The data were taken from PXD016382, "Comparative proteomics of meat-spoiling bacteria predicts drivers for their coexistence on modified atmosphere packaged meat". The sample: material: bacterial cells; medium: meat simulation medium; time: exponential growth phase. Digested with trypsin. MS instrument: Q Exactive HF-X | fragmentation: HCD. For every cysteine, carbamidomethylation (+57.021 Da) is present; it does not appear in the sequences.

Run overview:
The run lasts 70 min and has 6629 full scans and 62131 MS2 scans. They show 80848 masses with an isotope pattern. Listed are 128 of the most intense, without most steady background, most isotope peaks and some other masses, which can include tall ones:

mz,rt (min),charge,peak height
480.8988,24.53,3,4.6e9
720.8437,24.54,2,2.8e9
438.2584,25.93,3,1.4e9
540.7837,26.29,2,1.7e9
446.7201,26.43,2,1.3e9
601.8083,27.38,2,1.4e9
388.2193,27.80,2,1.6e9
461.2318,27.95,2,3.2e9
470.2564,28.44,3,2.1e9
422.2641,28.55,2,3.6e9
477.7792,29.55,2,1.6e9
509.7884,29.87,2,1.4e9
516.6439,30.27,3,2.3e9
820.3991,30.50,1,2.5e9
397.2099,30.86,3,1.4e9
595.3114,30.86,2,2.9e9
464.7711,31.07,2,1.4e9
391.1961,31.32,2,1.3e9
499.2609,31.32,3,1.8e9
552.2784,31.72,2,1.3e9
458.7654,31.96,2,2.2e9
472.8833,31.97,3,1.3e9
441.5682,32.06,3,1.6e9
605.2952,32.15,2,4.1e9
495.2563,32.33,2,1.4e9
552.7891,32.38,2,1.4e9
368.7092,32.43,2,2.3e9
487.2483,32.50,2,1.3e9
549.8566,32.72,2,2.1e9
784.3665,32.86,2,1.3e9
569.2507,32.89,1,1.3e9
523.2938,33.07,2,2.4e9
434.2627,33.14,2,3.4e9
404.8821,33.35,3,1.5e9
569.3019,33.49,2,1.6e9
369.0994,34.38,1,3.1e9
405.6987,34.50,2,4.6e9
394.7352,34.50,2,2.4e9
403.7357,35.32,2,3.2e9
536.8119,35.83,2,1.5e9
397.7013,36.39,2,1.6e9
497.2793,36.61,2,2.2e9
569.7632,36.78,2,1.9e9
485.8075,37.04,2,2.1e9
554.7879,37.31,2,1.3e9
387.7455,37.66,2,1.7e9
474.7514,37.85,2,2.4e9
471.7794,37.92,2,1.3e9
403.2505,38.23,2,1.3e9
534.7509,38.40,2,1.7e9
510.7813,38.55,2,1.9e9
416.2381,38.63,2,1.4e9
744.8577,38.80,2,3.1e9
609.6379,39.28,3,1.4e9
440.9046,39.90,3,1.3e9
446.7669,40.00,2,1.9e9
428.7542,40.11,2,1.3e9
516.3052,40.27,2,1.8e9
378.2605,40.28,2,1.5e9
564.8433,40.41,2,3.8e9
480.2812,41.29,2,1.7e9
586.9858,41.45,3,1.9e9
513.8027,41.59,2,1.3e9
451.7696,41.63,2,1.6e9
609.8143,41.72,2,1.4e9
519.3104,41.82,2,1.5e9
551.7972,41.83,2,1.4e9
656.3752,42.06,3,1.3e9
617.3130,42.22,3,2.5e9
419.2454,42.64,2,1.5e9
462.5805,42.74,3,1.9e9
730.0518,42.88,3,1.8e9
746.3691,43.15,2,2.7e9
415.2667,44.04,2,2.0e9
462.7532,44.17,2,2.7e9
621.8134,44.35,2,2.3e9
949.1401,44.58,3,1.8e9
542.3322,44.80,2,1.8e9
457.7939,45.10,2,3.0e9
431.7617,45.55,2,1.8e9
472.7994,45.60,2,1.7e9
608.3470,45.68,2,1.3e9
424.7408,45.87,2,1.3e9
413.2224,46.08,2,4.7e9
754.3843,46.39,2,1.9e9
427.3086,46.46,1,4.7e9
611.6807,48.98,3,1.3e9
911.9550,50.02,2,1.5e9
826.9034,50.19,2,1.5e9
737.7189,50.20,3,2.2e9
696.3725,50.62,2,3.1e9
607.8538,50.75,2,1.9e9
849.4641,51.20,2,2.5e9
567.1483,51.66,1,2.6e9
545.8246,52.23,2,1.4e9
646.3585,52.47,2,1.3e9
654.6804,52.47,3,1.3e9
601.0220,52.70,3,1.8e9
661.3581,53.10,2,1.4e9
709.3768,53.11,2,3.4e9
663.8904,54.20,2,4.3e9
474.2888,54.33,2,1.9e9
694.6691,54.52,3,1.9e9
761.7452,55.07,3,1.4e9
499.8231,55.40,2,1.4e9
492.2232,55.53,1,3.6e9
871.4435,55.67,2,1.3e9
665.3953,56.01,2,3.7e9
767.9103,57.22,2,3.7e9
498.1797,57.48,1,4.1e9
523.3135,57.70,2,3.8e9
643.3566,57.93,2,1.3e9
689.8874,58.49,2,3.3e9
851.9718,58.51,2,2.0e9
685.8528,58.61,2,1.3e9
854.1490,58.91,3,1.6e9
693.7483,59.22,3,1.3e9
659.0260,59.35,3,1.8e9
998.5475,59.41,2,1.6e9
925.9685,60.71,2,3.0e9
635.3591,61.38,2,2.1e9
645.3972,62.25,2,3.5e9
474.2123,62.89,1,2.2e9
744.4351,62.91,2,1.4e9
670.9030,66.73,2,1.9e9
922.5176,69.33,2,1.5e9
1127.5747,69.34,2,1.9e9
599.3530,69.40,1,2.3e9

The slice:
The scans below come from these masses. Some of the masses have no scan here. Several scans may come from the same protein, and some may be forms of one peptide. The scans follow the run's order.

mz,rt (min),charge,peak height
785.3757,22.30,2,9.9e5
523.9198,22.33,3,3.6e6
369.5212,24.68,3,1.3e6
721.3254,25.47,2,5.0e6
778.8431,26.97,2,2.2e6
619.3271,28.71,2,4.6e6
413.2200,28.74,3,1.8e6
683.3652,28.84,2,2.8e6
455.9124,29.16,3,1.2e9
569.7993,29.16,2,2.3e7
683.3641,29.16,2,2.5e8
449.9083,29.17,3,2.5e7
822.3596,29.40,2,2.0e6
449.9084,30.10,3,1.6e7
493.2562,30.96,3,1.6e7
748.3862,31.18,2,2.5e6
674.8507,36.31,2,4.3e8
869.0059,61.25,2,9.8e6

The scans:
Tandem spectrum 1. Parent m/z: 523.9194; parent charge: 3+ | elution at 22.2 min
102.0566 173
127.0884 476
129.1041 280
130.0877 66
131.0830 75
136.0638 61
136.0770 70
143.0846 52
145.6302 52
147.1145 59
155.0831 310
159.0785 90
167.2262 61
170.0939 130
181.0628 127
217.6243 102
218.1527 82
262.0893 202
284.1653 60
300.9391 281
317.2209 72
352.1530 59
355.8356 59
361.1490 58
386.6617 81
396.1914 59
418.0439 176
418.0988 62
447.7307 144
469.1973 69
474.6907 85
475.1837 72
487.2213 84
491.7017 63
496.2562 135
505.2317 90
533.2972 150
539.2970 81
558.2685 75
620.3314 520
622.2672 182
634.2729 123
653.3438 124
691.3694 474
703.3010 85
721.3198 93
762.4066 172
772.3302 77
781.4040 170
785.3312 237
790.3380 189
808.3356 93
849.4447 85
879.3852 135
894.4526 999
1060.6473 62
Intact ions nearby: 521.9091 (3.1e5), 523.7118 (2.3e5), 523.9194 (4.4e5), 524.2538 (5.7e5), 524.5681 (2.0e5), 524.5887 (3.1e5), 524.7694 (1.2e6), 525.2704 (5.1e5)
Fragment assignments: 147.11 (y1), 218.15 (y2), 317.22 (y3), 533.30 (y5), 620.33 (y6), 691.37 (y7), 762.41 (y8), 849.44 (y9), 721.32 (y15^2+), 505.23 (b5), 634.27 (b6), 808.34 (b8), 879.39 (b9), 129.10 (y1-H2O), 130.09 (y1-NH3), 487.22 (b5-H2O), 703.30 (b7-H2O), 352.15 (b7-H2O^2+), 790.34 (b8-H2O), 102.06 (immonium E)
ID: KDSSSESSAASSEVAK
Conf.: high, 99%
Runners-up: none close

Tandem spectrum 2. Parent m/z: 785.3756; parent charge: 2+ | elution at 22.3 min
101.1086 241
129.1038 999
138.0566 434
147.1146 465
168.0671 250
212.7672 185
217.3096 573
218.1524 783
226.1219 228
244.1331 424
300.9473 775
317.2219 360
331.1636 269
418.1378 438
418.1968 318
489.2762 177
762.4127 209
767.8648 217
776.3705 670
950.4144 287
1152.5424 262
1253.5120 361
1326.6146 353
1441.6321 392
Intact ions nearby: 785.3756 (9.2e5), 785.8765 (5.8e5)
Same neutral mass as scan 1, at another charge and at about the same time. Recurring here: that scan's y1, y2, y3 and y8.
Fragment assignments: 147.11 (y1), 218.15 (y2), 317.22 (y3), 762.41 (y8), 1152.54 (y12), 1326.61 (y14), 1441.63 (y15), 244.13 (b2), 331.16 (b3), 418.20 (b4), 950.41 (b10), 1253.51 (b13), 129.10 (y1-H2O), 226.12 (b2-H2O), 101.11 (a1), 776.37 (p-H2O^2+)
ID: KDSSSESSAASSEVAK
Conf.: high, 99%
Runners-up: none close

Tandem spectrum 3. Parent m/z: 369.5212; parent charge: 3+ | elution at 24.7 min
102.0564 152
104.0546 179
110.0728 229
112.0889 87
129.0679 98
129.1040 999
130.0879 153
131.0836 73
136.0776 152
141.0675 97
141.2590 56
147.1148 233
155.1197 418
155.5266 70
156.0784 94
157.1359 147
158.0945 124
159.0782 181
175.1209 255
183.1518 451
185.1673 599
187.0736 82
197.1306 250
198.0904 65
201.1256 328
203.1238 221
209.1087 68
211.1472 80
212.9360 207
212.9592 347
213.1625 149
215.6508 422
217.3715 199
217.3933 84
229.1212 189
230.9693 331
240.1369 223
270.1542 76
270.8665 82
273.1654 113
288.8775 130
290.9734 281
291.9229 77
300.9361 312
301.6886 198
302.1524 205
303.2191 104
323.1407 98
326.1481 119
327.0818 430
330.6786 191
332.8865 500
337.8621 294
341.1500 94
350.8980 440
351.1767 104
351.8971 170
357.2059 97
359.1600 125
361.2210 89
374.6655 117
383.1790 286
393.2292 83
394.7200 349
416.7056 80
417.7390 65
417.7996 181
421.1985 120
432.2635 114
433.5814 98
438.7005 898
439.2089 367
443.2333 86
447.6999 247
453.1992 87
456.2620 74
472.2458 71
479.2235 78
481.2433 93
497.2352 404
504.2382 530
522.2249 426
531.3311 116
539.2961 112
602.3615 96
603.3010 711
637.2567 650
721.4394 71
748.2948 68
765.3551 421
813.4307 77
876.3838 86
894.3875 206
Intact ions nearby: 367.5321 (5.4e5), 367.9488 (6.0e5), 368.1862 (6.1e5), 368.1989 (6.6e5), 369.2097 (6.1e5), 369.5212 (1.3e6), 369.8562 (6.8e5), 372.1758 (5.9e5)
Fragment assignments: 147.11 (y1), 359.16 (y3), 522.22 (y4), 637.26 (y5), 765.36 (y6), 383.18 (y6^2+), 894.39 (y7), 447.70 (y7^2+), 497.24 (y8^2+), 213.16 (b2), 129.10 (y1-H2O), 130.09 (y1-NH3), 341.15 (y3-H2O), 374.67 (y6-NH3^2+), 876.38 (y7-H2O), 438.70 (y7-H2O^2+), 185.17 (a2), 472.25 (int VEKD), 102.06 (immonium E), 136.08 (immonium Y)
ID: LVEKDYD[Dehydrated]DK
Conf.: low, 45%
Runners-up: LVEKDYDD[Dehydrated]K [low, 45%]
Same sequence; the site is what is uncertain.

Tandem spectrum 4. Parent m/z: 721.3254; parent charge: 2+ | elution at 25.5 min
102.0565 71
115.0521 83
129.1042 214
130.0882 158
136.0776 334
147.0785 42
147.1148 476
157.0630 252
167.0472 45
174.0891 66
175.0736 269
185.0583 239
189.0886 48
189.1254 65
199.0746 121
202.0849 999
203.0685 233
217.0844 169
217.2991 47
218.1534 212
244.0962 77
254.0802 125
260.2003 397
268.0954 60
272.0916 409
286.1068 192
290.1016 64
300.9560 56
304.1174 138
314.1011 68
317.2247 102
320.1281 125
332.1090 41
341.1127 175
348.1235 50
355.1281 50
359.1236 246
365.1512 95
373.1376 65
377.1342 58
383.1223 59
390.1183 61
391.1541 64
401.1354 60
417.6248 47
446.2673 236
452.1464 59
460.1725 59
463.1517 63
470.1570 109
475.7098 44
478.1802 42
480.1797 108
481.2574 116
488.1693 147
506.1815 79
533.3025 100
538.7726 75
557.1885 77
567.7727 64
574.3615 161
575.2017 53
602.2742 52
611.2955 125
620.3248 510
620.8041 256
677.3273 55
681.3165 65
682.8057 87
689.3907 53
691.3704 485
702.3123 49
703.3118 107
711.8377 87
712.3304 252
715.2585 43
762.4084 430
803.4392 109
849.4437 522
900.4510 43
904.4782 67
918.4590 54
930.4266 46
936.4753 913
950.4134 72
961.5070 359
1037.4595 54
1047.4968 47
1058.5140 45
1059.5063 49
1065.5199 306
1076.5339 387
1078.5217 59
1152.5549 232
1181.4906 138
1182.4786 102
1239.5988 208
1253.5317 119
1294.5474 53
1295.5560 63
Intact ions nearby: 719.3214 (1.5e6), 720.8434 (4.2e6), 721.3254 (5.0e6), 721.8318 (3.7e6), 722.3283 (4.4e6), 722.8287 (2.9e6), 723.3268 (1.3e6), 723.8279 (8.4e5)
Relative to scan 1, the neutral mass is about 128.10 Da lighter. The peaks in common include that scan's y1, y2, y3, y5, y7, y8 and y9. Moved by the same mass: that scan's b5 to 377.13 (b4 here), b6 to 506.18 (b5 here).
Fragment assignments: 147.11 (y1), 218.15 (y2), 317.22 (y3), 446.27 (y4), 533.30 (y5), 691.37 (y7), 762.41 (y8), 849.44 (y9), 936.48 (y10), 1065.52 (y11), 1152.55 (y12), 1239.60 (y13), 203.07 (b2), 290.10 (b3), 377.13 (b4), 506.18 (b5), 129.10 (y1-H2O), 130.09 (y1-NH3), 918.46 (y10-H2O), 567.77 (y12-H2O^2+), 611.30 (y13-H2O^2+), 185.06 (b2-H2O), 272.09 (b3-H2O), 359.12 (b4-H2O), 488.17 (b5-H2O), 575.20 (b6-H2O), 175.07 (a2), 712.33 (p-H2O^2+), 189.09 (int SE-CO), 199.07 (int SE-H2O), 217.08 (int SE), 286.11 (int SSE-H2O), 304.12 (int SSE), 391.15 (int SSSE), 102.06 (immonium E)
ID: DSSSESSAASSEVAK
Conf.: high, 99%
Runners-up: none close
Likely interfering peptide: SNYDGTNDKGEIK, charge 2, m/z 720.84; its peaks: 202.08 (b2), 260.20 (y2), 365.15 (b3), 480.18 (b4), 574.36 (y5), 689.39 (y6), 803.44 (y7), 961.51 (y9), 1076.53 (y10), 1181.49 (b11)

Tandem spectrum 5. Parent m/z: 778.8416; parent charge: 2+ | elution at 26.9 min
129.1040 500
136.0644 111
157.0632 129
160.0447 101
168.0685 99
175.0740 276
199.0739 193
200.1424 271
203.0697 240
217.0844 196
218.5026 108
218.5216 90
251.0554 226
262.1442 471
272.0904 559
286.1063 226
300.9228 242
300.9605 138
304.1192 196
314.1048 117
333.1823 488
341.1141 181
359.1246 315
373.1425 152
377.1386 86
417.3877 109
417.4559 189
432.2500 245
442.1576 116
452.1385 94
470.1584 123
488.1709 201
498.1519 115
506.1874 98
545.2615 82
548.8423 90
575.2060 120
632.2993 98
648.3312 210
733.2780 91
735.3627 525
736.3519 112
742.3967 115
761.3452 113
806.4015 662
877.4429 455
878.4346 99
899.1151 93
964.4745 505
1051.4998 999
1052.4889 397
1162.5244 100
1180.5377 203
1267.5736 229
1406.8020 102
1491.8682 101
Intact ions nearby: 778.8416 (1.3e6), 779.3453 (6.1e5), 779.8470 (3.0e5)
Relative to scan 4, the neutral mass is about 115.03 Da heavier. Recurring here: scan 4's b2 and b4. Moved by the same mass: that scan's y1 to 262.14 (y2 here), y2 to 333.18 (y3 here), y3 to 432.25 (y4 here), y5 to 648.33 (y6 here), y7 to 806.40 (y8 here).
Fragment assignments: 262.14 (y2), 333.18 (y3), 432.25 (y4), 648.33 (y6), 735.36 (y7), 806.40 (y8), 877.44 (y9), 964.47 (y10), 1051.50 (y11), 1267.57 (y13), 203.07 (b2), 377.14 (b4), 272.09 (b3-H2O), 359.12 (b4-H2O), 488.17 (b5-H2O), 575.21 (b6-H2O), 733.28 (b8-H2O), 175.07 (a2), 199.07 (int SE-H2O), 200.14 (int AK), 217.08 (int SE), 286.11 (int SSE-H2O), 304.12 (int SSE)
ID: DSSSESSAASSEVAKD
Conf.: high, 99%
Runners-up: none close

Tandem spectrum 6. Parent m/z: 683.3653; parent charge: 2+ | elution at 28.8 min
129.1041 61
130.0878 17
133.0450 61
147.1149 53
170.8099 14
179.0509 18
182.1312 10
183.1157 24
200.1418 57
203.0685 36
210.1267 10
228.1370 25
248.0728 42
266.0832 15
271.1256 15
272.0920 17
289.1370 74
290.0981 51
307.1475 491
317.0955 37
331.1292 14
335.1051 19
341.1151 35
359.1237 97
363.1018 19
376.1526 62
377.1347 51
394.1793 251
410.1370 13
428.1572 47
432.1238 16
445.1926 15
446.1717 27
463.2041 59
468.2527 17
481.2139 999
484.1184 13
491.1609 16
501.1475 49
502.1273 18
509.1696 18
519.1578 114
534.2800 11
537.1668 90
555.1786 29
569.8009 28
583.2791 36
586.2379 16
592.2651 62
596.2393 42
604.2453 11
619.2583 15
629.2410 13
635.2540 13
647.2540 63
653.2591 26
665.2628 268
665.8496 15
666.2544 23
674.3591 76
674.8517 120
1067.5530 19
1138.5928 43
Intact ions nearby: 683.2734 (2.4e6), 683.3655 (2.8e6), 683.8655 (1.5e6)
Fragment assignments: 147.11 (y1), 468.25 (y4), 583.28 (y5), 1067.55 (y10), 534.28 (y10^2+), 1138.59 (y11), 569.80 (y11^2+), 228.14 (b2), 129.10 (y1-H2O), 130.09 (y1-NH3), 210.13 (b2-H2O), 200.14 (a2), 674.36 (p-H2O^2+), 674.85 (p-NH3^2+)
ID: QVAGGELKDGTYK
Conf.: fairly high, 90%
Runners-up: none close

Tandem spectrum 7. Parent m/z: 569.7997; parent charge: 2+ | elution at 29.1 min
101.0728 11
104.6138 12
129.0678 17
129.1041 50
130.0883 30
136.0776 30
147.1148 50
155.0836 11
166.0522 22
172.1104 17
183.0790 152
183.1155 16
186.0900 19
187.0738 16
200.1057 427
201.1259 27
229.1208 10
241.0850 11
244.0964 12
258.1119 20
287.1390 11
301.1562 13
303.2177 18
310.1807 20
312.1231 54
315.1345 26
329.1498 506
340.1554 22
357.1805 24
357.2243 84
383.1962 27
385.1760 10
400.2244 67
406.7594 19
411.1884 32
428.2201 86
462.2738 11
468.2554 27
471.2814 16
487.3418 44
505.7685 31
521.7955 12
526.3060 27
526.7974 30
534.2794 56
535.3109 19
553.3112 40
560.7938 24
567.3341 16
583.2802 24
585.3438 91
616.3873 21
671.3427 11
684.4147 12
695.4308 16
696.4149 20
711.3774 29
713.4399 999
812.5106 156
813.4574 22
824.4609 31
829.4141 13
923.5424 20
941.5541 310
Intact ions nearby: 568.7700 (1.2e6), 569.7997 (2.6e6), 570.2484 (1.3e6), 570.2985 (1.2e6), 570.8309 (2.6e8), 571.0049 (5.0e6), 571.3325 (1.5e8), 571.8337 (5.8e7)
Against scan 6, this peptide measures about 227.13 Da lighter. The peaks in common include that scan's y1, y4, y5 and y10^2+.
Fragment assignments: 147.11 (y1), 310.18 (y2), 468.26 (y4), 583.28 (y5), 711.38 (y6), 824.46 (y7), 505.77 (y9^2+), 534.28 (y10^2+), 129.07 (b2), 186.09 (b3), 315.13 (b4), 428.22 (b5), 671.34 (b7), 829.41 (b9), 129.10 (y1-H2O), 130.09 (y1-NH3), 101.07 (a2), 287.14 (a4), 400.22 (a5), 560.79 (p-H2O^2+), 136.08 (immonium Y)
ID: AGGELKDGTYK
Conf.: fairly high, 90%
Runners-up: none close

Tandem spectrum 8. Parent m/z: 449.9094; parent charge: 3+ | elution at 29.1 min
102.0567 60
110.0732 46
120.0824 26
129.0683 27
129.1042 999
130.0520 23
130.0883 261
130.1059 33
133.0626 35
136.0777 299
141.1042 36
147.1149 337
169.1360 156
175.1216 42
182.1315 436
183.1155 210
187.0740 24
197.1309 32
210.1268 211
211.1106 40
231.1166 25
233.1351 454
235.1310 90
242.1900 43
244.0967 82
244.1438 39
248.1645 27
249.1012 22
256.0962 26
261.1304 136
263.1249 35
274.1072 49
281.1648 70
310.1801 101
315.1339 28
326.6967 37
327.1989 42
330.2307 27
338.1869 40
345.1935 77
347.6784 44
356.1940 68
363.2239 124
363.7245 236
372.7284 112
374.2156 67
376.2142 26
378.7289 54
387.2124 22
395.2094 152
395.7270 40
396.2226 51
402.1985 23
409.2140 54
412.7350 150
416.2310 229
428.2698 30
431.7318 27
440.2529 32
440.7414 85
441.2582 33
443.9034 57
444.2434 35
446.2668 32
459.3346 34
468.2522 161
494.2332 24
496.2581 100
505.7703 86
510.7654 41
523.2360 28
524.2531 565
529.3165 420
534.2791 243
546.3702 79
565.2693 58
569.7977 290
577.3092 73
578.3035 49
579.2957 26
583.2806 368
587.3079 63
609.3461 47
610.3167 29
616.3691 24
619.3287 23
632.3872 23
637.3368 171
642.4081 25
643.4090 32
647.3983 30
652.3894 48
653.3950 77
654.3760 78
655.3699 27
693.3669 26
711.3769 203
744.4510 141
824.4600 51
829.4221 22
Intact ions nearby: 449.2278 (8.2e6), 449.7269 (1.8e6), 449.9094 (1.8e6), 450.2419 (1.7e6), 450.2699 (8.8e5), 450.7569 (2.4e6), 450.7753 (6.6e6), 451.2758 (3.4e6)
Fragment assignments: none made
ID: unassigned

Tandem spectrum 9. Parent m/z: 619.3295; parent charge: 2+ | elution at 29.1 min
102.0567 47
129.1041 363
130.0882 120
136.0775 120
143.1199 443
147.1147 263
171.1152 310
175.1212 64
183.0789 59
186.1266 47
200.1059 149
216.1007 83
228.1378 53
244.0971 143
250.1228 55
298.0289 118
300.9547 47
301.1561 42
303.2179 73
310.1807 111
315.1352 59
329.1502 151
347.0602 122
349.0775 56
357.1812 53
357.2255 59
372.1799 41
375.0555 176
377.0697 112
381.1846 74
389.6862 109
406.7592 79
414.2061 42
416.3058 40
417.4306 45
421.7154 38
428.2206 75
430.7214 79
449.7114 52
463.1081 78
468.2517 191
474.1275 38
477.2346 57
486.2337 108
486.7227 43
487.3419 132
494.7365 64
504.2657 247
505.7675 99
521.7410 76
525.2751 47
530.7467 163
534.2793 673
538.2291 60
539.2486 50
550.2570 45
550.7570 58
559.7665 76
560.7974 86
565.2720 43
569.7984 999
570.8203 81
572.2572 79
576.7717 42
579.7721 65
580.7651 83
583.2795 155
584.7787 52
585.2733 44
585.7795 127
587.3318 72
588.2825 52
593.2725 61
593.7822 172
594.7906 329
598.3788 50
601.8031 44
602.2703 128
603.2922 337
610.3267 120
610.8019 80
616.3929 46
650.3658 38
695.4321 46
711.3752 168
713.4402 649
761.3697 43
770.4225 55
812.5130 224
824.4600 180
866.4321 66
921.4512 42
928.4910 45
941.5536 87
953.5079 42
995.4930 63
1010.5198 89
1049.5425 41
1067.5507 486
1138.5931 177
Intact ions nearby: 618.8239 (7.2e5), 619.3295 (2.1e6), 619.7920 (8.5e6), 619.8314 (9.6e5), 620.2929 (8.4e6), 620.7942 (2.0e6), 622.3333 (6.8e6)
Against scan 7, this peptide measures about 99.06 Da heavier. Shared peaks include scan 7's y1, y2, y4, y5, y6, y7, y9^2+ and y10^2+. Shifted by that mass: that scan's b9 to 928.49 (b10 here).
Fragment assignments: 147.11 (y1), 310.18 (y2), 468.25 (y4), 583.28 (y5), 711.38 (y6), 824.46 (y7), 953.51 (y8), 1010.52 (y9), 505.77 (y9^2+), 1067.55 (y10), 534.28 (y10^2+), 1138.59 (y11), 569.80 (y11^2+), 171.12 (b2), 228.14 (b3), 414.21 (b5), 770.42 (b8), 928.49 (b10), 129.10 (y1-H2O), 130.09 (y1-NH3), 565.27 (y5-H2O), 1049.54 (y10-H2O), 525.28 (y10-H2O^2+), 560.80 (y11-H2O^2+), 143.12 (a2), 610.33 (p-H2O^2+), 244.10 (int GGE), 301.16 (int KDG), 315.14 (int AGGE), 357.18 (int GGEL), 102.06 (immonium E), 136.08 (immonium Y)
ID: VAGGELKDGTYK
Conf.: high, 99%
Runners-up: none close

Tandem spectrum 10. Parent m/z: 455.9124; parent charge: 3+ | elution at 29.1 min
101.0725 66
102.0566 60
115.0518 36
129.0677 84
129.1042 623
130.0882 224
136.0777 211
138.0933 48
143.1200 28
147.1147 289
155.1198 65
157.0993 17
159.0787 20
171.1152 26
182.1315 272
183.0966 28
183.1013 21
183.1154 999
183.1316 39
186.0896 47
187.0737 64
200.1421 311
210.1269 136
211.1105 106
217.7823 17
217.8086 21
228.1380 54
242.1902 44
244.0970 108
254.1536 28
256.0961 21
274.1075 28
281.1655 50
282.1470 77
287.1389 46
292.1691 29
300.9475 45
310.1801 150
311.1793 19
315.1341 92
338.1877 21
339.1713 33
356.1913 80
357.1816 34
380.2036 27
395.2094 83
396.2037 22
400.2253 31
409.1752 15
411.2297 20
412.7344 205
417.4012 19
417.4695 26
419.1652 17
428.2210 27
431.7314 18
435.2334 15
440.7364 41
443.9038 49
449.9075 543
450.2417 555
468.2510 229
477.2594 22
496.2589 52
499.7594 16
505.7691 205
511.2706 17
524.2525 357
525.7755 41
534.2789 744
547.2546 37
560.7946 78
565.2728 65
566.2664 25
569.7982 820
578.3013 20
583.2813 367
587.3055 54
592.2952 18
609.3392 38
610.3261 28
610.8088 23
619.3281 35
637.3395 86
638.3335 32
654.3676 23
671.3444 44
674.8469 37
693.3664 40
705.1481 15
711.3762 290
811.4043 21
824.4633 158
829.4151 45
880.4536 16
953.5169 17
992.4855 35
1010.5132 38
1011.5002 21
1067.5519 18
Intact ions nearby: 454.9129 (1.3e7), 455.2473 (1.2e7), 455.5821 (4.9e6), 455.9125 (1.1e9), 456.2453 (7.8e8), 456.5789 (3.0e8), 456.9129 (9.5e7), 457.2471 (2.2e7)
Same neutral mass as scan 6, in a different charge state and at about the same time. Recurring here: that scan's b2, y1, y4, y5, y10, y10^2+ and y11^2+.
Fragment assignments: 147.11 (y1), 310.18 (y2), 411.23 (y3), 468.25 (y4), 583.28 (y5), 711.38 (y6), 824.46 (y7), 412.73 (y7^2+), 477.26 (y8^2+), 505.77 (y9^2+), 1067.55 (y10), 534.28 (y10^2+), 569.80 (y11^2+), 380.20 (y11^3+), 619.33 (y12^2+), 228.14 (b2), 129.10 (y1-H2O), 130.09 (y1-NH3), 292.17 (y2-H2O), 450.24 (y4-H2O), 565.27 (y5-H2O), 693.37 (y6-H2O), 560.79 (y11-H2O^2+), 610.33 (y12-H2O^2+), 210.13 (b2-H2O), 211.11 (b2-NH3), 281.17 (b3-H2O), 282.15 (b3-NH3), 338.19 (b4-H2O), 339.17 (b4-NH3), 395.21 (b5-H2O), 524.25 (b6-H2O), 637.34 (b7-H2O), 440.74 (b9-H2O^2+), 101.07 (a1), 200.14 (a2), 449.91 (p-H2O^3+), 115.05 (int GG), 129.07 (int AG), 143.12 (int VA-CO), 159.08 (int GT), 171.12 (int VA), 186.09 (int AGG), 187.07 (int GE), 242.19 (int LK), 244.10 (int GGE), 256.10 (int DGT-H2O), 274.11 (int DGT), 315.13 (int AGGE), 357.18 (int GGEL), 102.06 (immonium E), 136.08 (immonium Y)
ID: QVAGGELKDGTYK
Conf.: high, 99%
Runners-up: none close

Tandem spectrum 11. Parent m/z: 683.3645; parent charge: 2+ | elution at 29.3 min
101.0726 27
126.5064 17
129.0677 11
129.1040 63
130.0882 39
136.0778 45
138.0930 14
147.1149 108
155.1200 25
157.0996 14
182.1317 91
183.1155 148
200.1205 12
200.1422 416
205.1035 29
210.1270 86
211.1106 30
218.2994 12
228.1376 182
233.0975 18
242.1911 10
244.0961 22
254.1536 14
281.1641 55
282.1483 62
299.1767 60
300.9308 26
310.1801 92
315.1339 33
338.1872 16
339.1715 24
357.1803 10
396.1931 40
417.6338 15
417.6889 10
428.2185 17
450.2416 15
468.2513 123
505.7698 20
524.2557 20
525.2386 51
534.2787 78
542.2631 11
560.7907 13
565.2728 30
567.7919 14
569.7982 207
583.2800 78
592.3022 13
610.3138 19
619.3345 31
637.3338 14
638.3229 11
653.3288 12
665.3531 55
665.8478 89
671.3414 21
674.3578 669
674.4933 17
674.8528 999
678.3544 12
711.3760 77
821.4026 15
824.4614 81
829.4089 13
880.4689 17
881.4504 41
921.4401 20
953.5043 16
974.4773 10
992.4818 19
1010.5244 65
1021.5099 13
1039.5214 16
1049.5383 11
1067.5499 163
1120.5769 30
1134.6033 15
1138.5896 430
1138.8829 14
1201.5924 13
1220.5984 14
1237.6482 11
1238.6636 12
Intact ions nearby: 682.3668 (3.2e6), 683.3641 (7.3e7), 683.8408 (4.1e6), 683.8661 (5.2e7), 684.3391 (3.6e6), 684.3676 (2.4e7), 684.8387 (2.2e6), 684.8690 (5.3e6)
The same neutral mass as scan 10, at another charge and at about the same time. Recurring here: that scan's y5, y6, y7, y9^2+, y10, y10^2+, y11^2+ and y12^2+.
Fragment assignments: 147.11 (y1), 310.18 (y2), 468.25 (y4), 583.28 (y5), 711.38 (y6), 824.46 (y7), 953.50 (y8), 1010.52 (y9), 505.77 (y9^2+), 1067.55 (y10), 534.28 (y10^2+), 1138.59 (y11), 569.80 (y11^2+), 1237.65 (y12), 619.33 (y12^2+), 228.14 (b2), 299.18 (b3), 542.26 (b6), 610.31 (b12^2+), 129.10 (y1-H2O), 130.09 (y1-NH3), 450.24 (y4-H2O), 565.27 (y5-H2O), 1049.54 (y10-H2O), 1120.58 (y11-H2O), 560.79 (y11-H2O^2+), 210.13 (b2-H2O), 211.11 (b2-NH3), 281.16 (b3-H2O), 282.15 (b3-NH3), 338.19 (b4-H2O), 339.17 (b4-NH3), 396.19 (b5-NH3), 524.26 (b6-H2O), 525.24 (b6-NH3), 637.33 (b7-H2O), 638.32 (b7-NH3), 880.47 (b9-H2O), 881.45 (b9-NH3), 1039.52 (b11-NH3), 1201.59 (b12-H2O), 101.07 (a1), 200.14 (a2), 674.36 (p-H2O^2+), 674.85 (p-NH3^2+), 129.07 (int AG), 242.19 (int LK), 244.10 (int GGE), 315.13 (int AGGE), 357.18 (int GGEL), 136.08 (immonium Y)
ID: QVAGGELKDGTYK
Conf.: high, 99%
Runners-up: none close

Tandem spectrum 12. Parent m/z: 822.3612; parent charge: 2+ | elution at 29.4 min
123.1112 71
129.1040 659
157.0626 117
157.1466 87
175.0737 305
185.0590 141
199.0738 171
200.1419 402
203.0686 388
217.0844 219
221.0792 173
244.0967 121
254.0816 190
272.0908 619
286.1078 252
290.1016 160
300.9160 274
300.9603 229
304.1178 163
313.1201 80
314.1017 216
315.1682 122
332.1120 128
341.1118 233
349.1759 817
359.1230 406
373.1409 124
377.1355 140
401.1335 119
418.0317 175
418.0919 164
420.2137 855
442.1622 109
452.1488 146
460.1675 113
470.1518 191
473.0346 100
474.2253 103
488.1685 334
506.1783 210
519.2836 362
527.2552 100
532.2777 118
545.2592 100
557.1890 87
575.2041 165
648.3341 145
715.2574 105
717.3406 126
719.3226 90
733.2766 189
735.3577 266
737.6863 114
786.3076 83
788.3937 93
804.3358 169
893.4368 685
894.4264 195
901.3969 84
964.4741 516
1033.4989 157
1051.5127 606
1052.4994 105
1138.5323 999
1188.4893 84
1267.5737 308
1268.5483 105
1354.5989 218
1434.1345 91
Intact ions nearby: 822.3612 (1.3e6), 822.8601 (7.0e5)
Compared with scan 5, the neutral mass is about 87.04 Da heavier. The peaks in common include that scan's b2 and b4. Moved by the same mass: scan 5's y2 to 349.18 (y3 here), y3 to 420.21 (y4 here), y4 to 519.28 (y5 here), y6 to 735.36 (y7 here), y8 to 893.44 (y9 here).
Fragment assignments: 221.08 (y2), 349.18 (y3), 420.21 (y4), 519.28 (y5), 648.33 (y6), 735.36 (y7), 893.44 (y9), 964.47 (y10), 1051.51 (y11), 1138.53 (y12), 1267.57 (y13), 1354.60 (y14), 203.07 (b2), 290.10 (b3), 377.14 (b4), 506.18 (b5), 474.23 (y10-NH3^2+), 1033.50 (y11-H2O), 185.06 (b2-H2O), 272.09 (b3-H2O), 359.12 (b4-H2O), 488.17 (b5-H2O), 575.20 (b6-H2O), 733.28 (b8-H2O), 175.07 (a2), 199.07 (int SE-H2O), 200.14 (int AK), 217.08 (int SE), 286.11 (int SSE-H2O), 304.12 (int SSE), 315.17 (int AKD)
ID: DSSSESSAASSEVAKDS
Conf.: high, 99%
Runners-up: none close

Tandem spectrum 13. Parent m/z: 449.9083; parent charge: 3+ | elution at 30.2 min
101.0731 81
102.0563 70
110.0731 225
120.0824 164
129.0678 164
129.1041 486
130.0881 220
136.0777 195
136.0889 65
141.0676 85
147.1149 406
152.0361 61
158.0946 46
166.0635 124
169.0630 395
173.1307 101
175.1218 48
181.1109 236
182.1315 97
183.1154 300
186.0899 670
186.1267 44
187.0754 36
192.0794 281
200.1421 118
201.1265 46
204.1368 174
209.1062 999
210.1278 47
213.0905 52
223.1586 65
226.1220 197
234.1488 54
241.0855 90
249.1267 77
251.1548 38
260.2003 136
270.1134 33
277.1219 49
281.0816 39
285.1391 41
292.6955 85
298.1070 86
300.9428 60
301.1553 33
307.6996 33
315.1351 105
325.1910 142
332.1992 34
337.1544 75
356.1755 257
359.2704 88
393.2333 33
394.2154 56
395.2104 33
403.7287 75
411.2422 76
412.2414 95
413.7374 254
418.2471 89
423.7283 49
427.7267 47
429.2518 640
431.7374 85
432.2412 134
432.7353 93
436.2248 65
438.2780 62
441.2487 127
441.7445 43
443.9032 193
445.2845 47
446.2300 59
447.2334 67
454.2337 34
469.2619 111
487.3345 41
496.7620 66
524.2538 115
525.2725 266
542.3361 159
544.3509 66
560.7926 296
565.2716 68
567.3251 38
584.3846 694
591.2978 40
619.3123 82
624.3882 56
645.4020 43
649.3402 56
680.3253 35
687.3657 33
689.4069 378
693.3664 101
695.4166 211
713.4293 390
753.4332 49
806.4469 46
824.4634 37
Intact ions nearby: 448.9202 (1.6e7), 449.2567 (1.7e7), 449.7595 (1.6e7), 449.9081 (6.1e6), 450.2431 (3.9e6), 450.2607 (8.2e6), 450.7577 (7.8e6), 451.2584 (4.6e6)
Fragment assignments: 147.11 (y1), 565.27 (y5), 693.37 (y6), 806.45 (y7), 403.73 (y7^2+), 496.76 (y9^2+), 525.27 (y10^2+), 560.79 (y11^2+), 129.10 (y1-H2O), 130.09 (y1-NH3), 210.13 (b2-H2O), 395.21 (b5-H2O), 524.25 (b6-H2O), 101.07 (a1), 200.14 (a2), 443.90 (p-H2O^3+), 102.06 (immonium E), 136.08 (immonium Y)
ID: QVAGGELKD[Dehydrated]GTYK
Conf.: low, 45%
Runners-up: QVAGGELKDGT[Dehydrated]YK [low, 40%]; other [very low, 15%]
Same sequence; the site is what is uncertain.

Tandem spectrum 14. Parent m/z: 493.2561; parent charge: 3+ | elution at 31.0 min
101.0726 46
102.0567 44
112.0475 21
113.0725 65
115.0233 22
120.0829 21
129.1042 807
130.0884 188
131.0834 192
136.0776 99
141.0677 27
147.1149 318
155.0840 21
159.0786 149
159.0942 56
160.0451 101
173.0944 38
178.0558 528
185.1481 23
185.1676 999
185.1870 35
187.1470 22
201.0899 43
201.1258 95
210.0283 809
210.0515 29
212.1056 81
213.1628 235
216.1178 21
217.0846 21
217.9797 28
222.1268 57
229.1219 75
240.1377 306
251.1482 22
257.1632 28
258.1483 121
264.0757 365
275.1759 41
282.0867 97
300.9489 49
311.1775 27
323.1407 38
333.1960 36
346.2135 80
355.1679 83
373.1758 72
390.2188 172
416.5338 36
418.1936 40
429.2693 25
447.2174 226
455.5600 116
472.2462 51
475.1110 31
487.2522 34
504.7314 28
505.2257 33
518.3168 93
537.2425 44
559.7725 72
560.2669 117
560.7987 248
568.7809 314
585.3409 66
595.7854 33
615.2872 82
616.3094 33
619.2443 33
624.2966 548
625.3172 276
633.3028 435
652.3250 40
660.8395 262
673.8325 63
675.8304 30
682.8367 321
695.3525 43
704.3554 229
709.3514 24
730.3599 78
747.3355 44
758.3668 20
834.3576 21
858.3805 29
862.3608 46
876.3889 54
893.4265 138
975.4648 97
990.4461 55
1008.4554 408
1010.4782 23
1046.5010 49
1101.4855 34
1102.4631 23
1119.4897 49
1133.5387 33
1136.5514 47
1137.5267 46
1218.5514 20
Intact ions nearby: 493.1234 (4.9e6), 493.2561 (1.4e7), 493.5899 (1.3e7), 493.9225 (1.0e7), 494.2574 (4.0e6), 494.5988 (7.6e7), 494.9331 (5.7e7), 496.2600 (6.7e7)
Fragment assignments: 147.11 (y1), 333.20 (y2), 390.22 (y3), 518.32 (y4), 730.36 (y6), 893.43 (y7), 447.22 (y7^2+), 1008.46 (y8), 504.73 (y8^2+), 1136.55 (y9), 568.78 (y9^2+), 633.30 (y10^2+), 682.84 (y11^2+), 455.56 (y11^3+), 213.16 (b2), 129.10 (y1-H2O), 130.09 (y1-NH3), 251.15 (y4-NH3^2+), 990.45 (y8-H2O), 559.77 (y9-H2O^2+), 560.27 (y9-NH3^2+), 624.30 (y10-H2O^2+), 673.83 (y11-H2O^2+), 185.17 (a2), 487.25 (p-H2O^3+), 201.13 (int VE-CO), 229.12 (int VE), 240.14 (int EK-H2O), 258.15 (int EK), 355.17 (int EKD-H2O), 373.18 (int EKD), 472.25 (int VEKD), 102.06 (immonium E), 136.08 (immonium Y), 159.09 (immonium W)
ID: LVEKDYD[Dehydrated]DKGWK
Conf.: low, 55%
Runners-up: LVEKDYDD[Dehydrated]KGWK [very low, 35%]
Same sequence; the site is what is uncertain.

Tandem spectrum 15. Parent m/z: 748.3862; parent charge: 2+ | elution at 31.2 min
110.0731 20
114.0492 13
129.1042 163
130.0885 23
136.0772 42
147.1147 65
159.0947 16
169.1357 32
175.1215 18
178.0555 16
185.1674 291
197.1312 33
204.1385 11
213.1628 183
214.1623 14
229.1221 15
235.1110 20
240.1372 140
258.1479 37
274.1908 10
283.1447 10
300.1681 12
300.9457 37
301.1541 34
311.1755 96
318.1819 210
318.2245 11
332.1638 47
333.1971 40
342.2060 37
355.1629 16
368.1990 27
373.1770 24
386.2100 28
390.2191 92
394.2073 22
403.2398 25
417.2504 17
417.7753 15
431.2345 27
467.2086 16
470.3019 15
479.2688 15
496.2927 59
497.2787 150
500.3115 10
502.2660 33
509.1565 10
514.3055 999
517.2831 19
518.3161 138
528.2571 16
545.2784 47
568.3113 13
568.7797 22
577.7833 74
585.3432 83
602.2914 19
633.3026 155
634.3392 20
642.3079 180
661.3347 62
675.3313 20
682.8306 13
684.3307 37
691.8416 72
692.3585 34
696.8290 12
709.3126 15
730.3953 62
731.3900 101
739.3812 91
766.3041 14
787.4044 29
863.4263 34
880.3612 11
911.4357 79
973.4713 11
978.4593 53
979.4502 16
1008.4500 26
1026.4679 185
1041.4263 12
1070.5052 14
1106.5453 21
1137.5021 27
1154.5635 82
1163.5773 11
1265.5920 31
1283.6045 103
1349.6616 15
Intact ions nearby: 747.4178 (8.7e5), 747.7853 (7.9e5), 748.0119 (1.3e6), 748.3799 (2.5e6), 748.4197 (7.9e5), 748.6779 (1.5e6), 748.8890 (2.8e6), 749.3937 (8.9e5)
Fragment assignments: 147.11 (y1), 333.20 (y2), 390.22 (y3), 518.32 (y4), 911.44 (y7), 1026.47 (y8), 1154.56 (y9), 577.78 (y9^2+), 1283.60 (y10), 642.31 (y10^2+), 691.84 (y11^2+), 213.16 (b2), 342.21 (b3), 470.30 (b4), 863.43 (b7), 978.46 (b8), 1106.55 (b9), 1163.58 (b10), 1349.66 (b11), 675.33 (b11^2+), 129.10 (y1-H2O), 130.09 (y1-NH3), 1008.45 (y8-H2O), 568.78 (y9-H2O^2+), 1265.59 (y10-H2O), 633.30 (y10-H2O^2+), 682.83 (y11-H2O^2+), 568.31 (b5-NH3), 185.17 (a2), 739.38 (p-H2O^2+), 229.12 (int VE), 240.14 (int EK-H2O), 258.15 (int EK), 301.15 (int DKG), 355.16 (int EKD-H2O), 373.18 (int EKD), 509.16 (int DYDD), 136.08 (immonium Y), 159.09 (immonium W)
ID: LVEKDYDDKGWK
Conf.: high, 99%
Runners-up: none close

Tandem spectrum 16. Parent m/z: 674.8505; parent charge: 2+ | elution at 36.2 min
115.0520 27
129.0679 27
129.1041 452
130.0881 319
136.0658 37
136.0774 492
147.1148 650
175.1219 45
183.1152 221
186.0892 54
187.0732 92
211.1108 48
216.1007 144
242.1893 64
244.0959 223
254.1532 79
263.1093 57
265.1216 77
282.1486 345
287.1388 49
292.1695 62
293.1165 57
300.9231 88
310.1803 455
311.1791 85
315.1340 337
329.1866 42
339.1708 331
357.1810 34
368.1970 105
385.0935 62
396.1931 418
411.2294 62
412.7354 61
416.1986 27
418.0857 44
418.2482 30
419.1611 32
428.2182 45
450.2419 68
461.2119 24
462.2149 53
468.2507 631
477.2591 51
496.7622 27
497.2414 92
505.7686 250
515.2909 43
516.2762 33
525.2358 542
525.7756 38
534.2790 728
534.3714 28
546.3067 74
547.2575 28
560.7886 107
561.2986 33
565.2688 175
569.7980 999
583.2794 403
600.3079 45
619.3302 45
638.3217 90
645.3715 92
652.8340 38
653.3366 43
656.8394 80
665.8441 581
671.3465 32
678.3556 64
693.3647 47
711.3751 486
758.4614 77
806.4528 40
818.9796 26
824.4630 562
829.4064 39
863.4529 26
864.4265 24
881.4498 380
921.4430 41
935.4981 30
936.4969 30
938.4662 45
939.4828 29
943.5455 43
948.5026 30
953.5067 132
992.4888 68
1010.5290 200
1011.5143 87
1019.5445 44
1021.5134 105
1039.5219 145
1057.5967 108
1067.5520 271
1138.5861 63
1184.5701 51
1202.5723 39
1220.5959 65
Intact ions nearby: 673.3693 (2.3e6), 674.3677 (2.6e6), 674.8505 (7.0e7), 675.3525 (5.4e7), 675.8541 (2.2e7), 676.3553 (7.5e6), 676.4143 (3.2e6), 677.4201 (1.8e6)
Against scan 11, this peptide measures about 17.03 Da lighter. Shared peaks include scan 11's y8, y9, y9^2+, y10, y10^2+, y11, y11^2+ and y12^2+. Moved by the same mass: that scan's b2 to 211.11, b3 to 282.15, b6 to 525.24.
Fragment assignments: 147.11 (y1), 310.18 (y2), 411.23 (y3), 468.25 (y4), 583.28 (y5), 711.38 (y6), 824.46 (y7), 412.74 (y7^2+), 953.51 (y8), 477.26 (y8^2+), 1010.53 (y9), 505.77 (y9^2+), 1067.55 (y10), 534.28 (y10^2+), 1138.59 (y11), 569.80 (y11^2+), 619.33 (y12^2+), 211.11 (b2), 282.15 (b3), 339.17 (b4), 396.19 (b5), 525.24 (b6), 638.32 (b7), 881.45 (b9), 938.47 (b10), 1039.52 (b11), 129.10 (y1-H2O), 130.09 (y1-NH3), 292.17 (y2-H2O), 450.24 (y4-H2O), 565.27 (y5-H2O), 693.36 (y6-H2O), 806.45 (y7-H2O), 935.50 (y8-H2O), 496.76 (y9-H2O^2+), 560.79 (y11-H2O^2+), 265.12 (b3-NH3), 864.43 (b9-NH3), 921.44 (b10-NH3), 1021.51 (b11-H2O), 1184.57 (b12-H2O), 183.12 (a2), 254.15 (a3), 368.20 (a5), 497.24 (a6), 665.84 (p-H2O^2+), 115.05 (int GG), 129.07 (int AG), 186.09 (int AGG), 187.07 (int GE), 242.19 (int LK), 244.10 (int GGE), 315.13 (int AGGE), 357.18 (int GGEL), 136.08 (immonium Y), 936.50 (y8-H2O 13C)
ID: [Gln->pyro-Glu]-QVAGGELKDGTYK
Conf.: high, 99%
Runners-up: none close
Likely interfering peptide: YENGQLVQAATR, charge 2, m/z 675.35; its peaks: 175.12 (y1), 293.12 (b2), 418.25 (y4), 546.31 (y5), 758.46 (y7), 943.55 (y9)

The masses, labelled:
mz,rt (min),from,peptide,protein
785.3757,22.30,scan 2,KDSSSESSAASSEVAK,pplA
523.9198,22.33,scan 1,KDSSSESSAASSEVAK,pplA
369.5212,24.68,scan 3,LVEKDYD[Dehydrated]DK (site uncertain),pplA
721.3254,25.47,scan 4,DSSSESSAASSEVAK,pplA
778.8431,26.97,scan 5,DSSSESSAASSEVAKD,pplA
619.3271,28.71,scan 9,VAGGELKDGTYK,pplA
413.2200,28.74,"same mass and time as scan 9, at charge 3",VAGGELKDGTYK,pplA
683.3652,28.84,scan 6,QVAGGELKDGTYK,pplA
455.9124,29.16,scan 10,QVAGGELKDGTYK,pplA
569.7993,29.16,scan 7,AGGELKDGTYK,pplA
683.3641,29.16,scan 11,QVAGGELKDGTYK,pplA
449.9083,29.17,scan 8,unassigned,-
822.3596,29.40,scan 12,DSSSESSAASSEVAKDS,pplA
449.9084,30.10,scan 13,QVAGGELKD[Dehydrated]GTYK (site uncertain),pplA
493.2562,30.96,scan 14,LVEKDYD[Dehydrated]DKGWK (site uncertain),pplA
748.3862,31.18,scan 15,LVEKDYDDKGWK,pplA
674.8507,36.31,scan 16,[Gln->pyro-Glu]-QVAGGELKDGTYK,pplA
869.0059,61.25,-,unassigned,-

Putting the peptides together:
- Scans 1, 2, 3, 4, 5, 6, 7, 9, 10, 11, 12, 13, 14, 15 and 16: 9 peptides of Extracellular electron transfer flavoprotein PplA (pplA, A0AAW9K6Z1). These scans cover residues 30-47 and 58-82 of its 312 residues.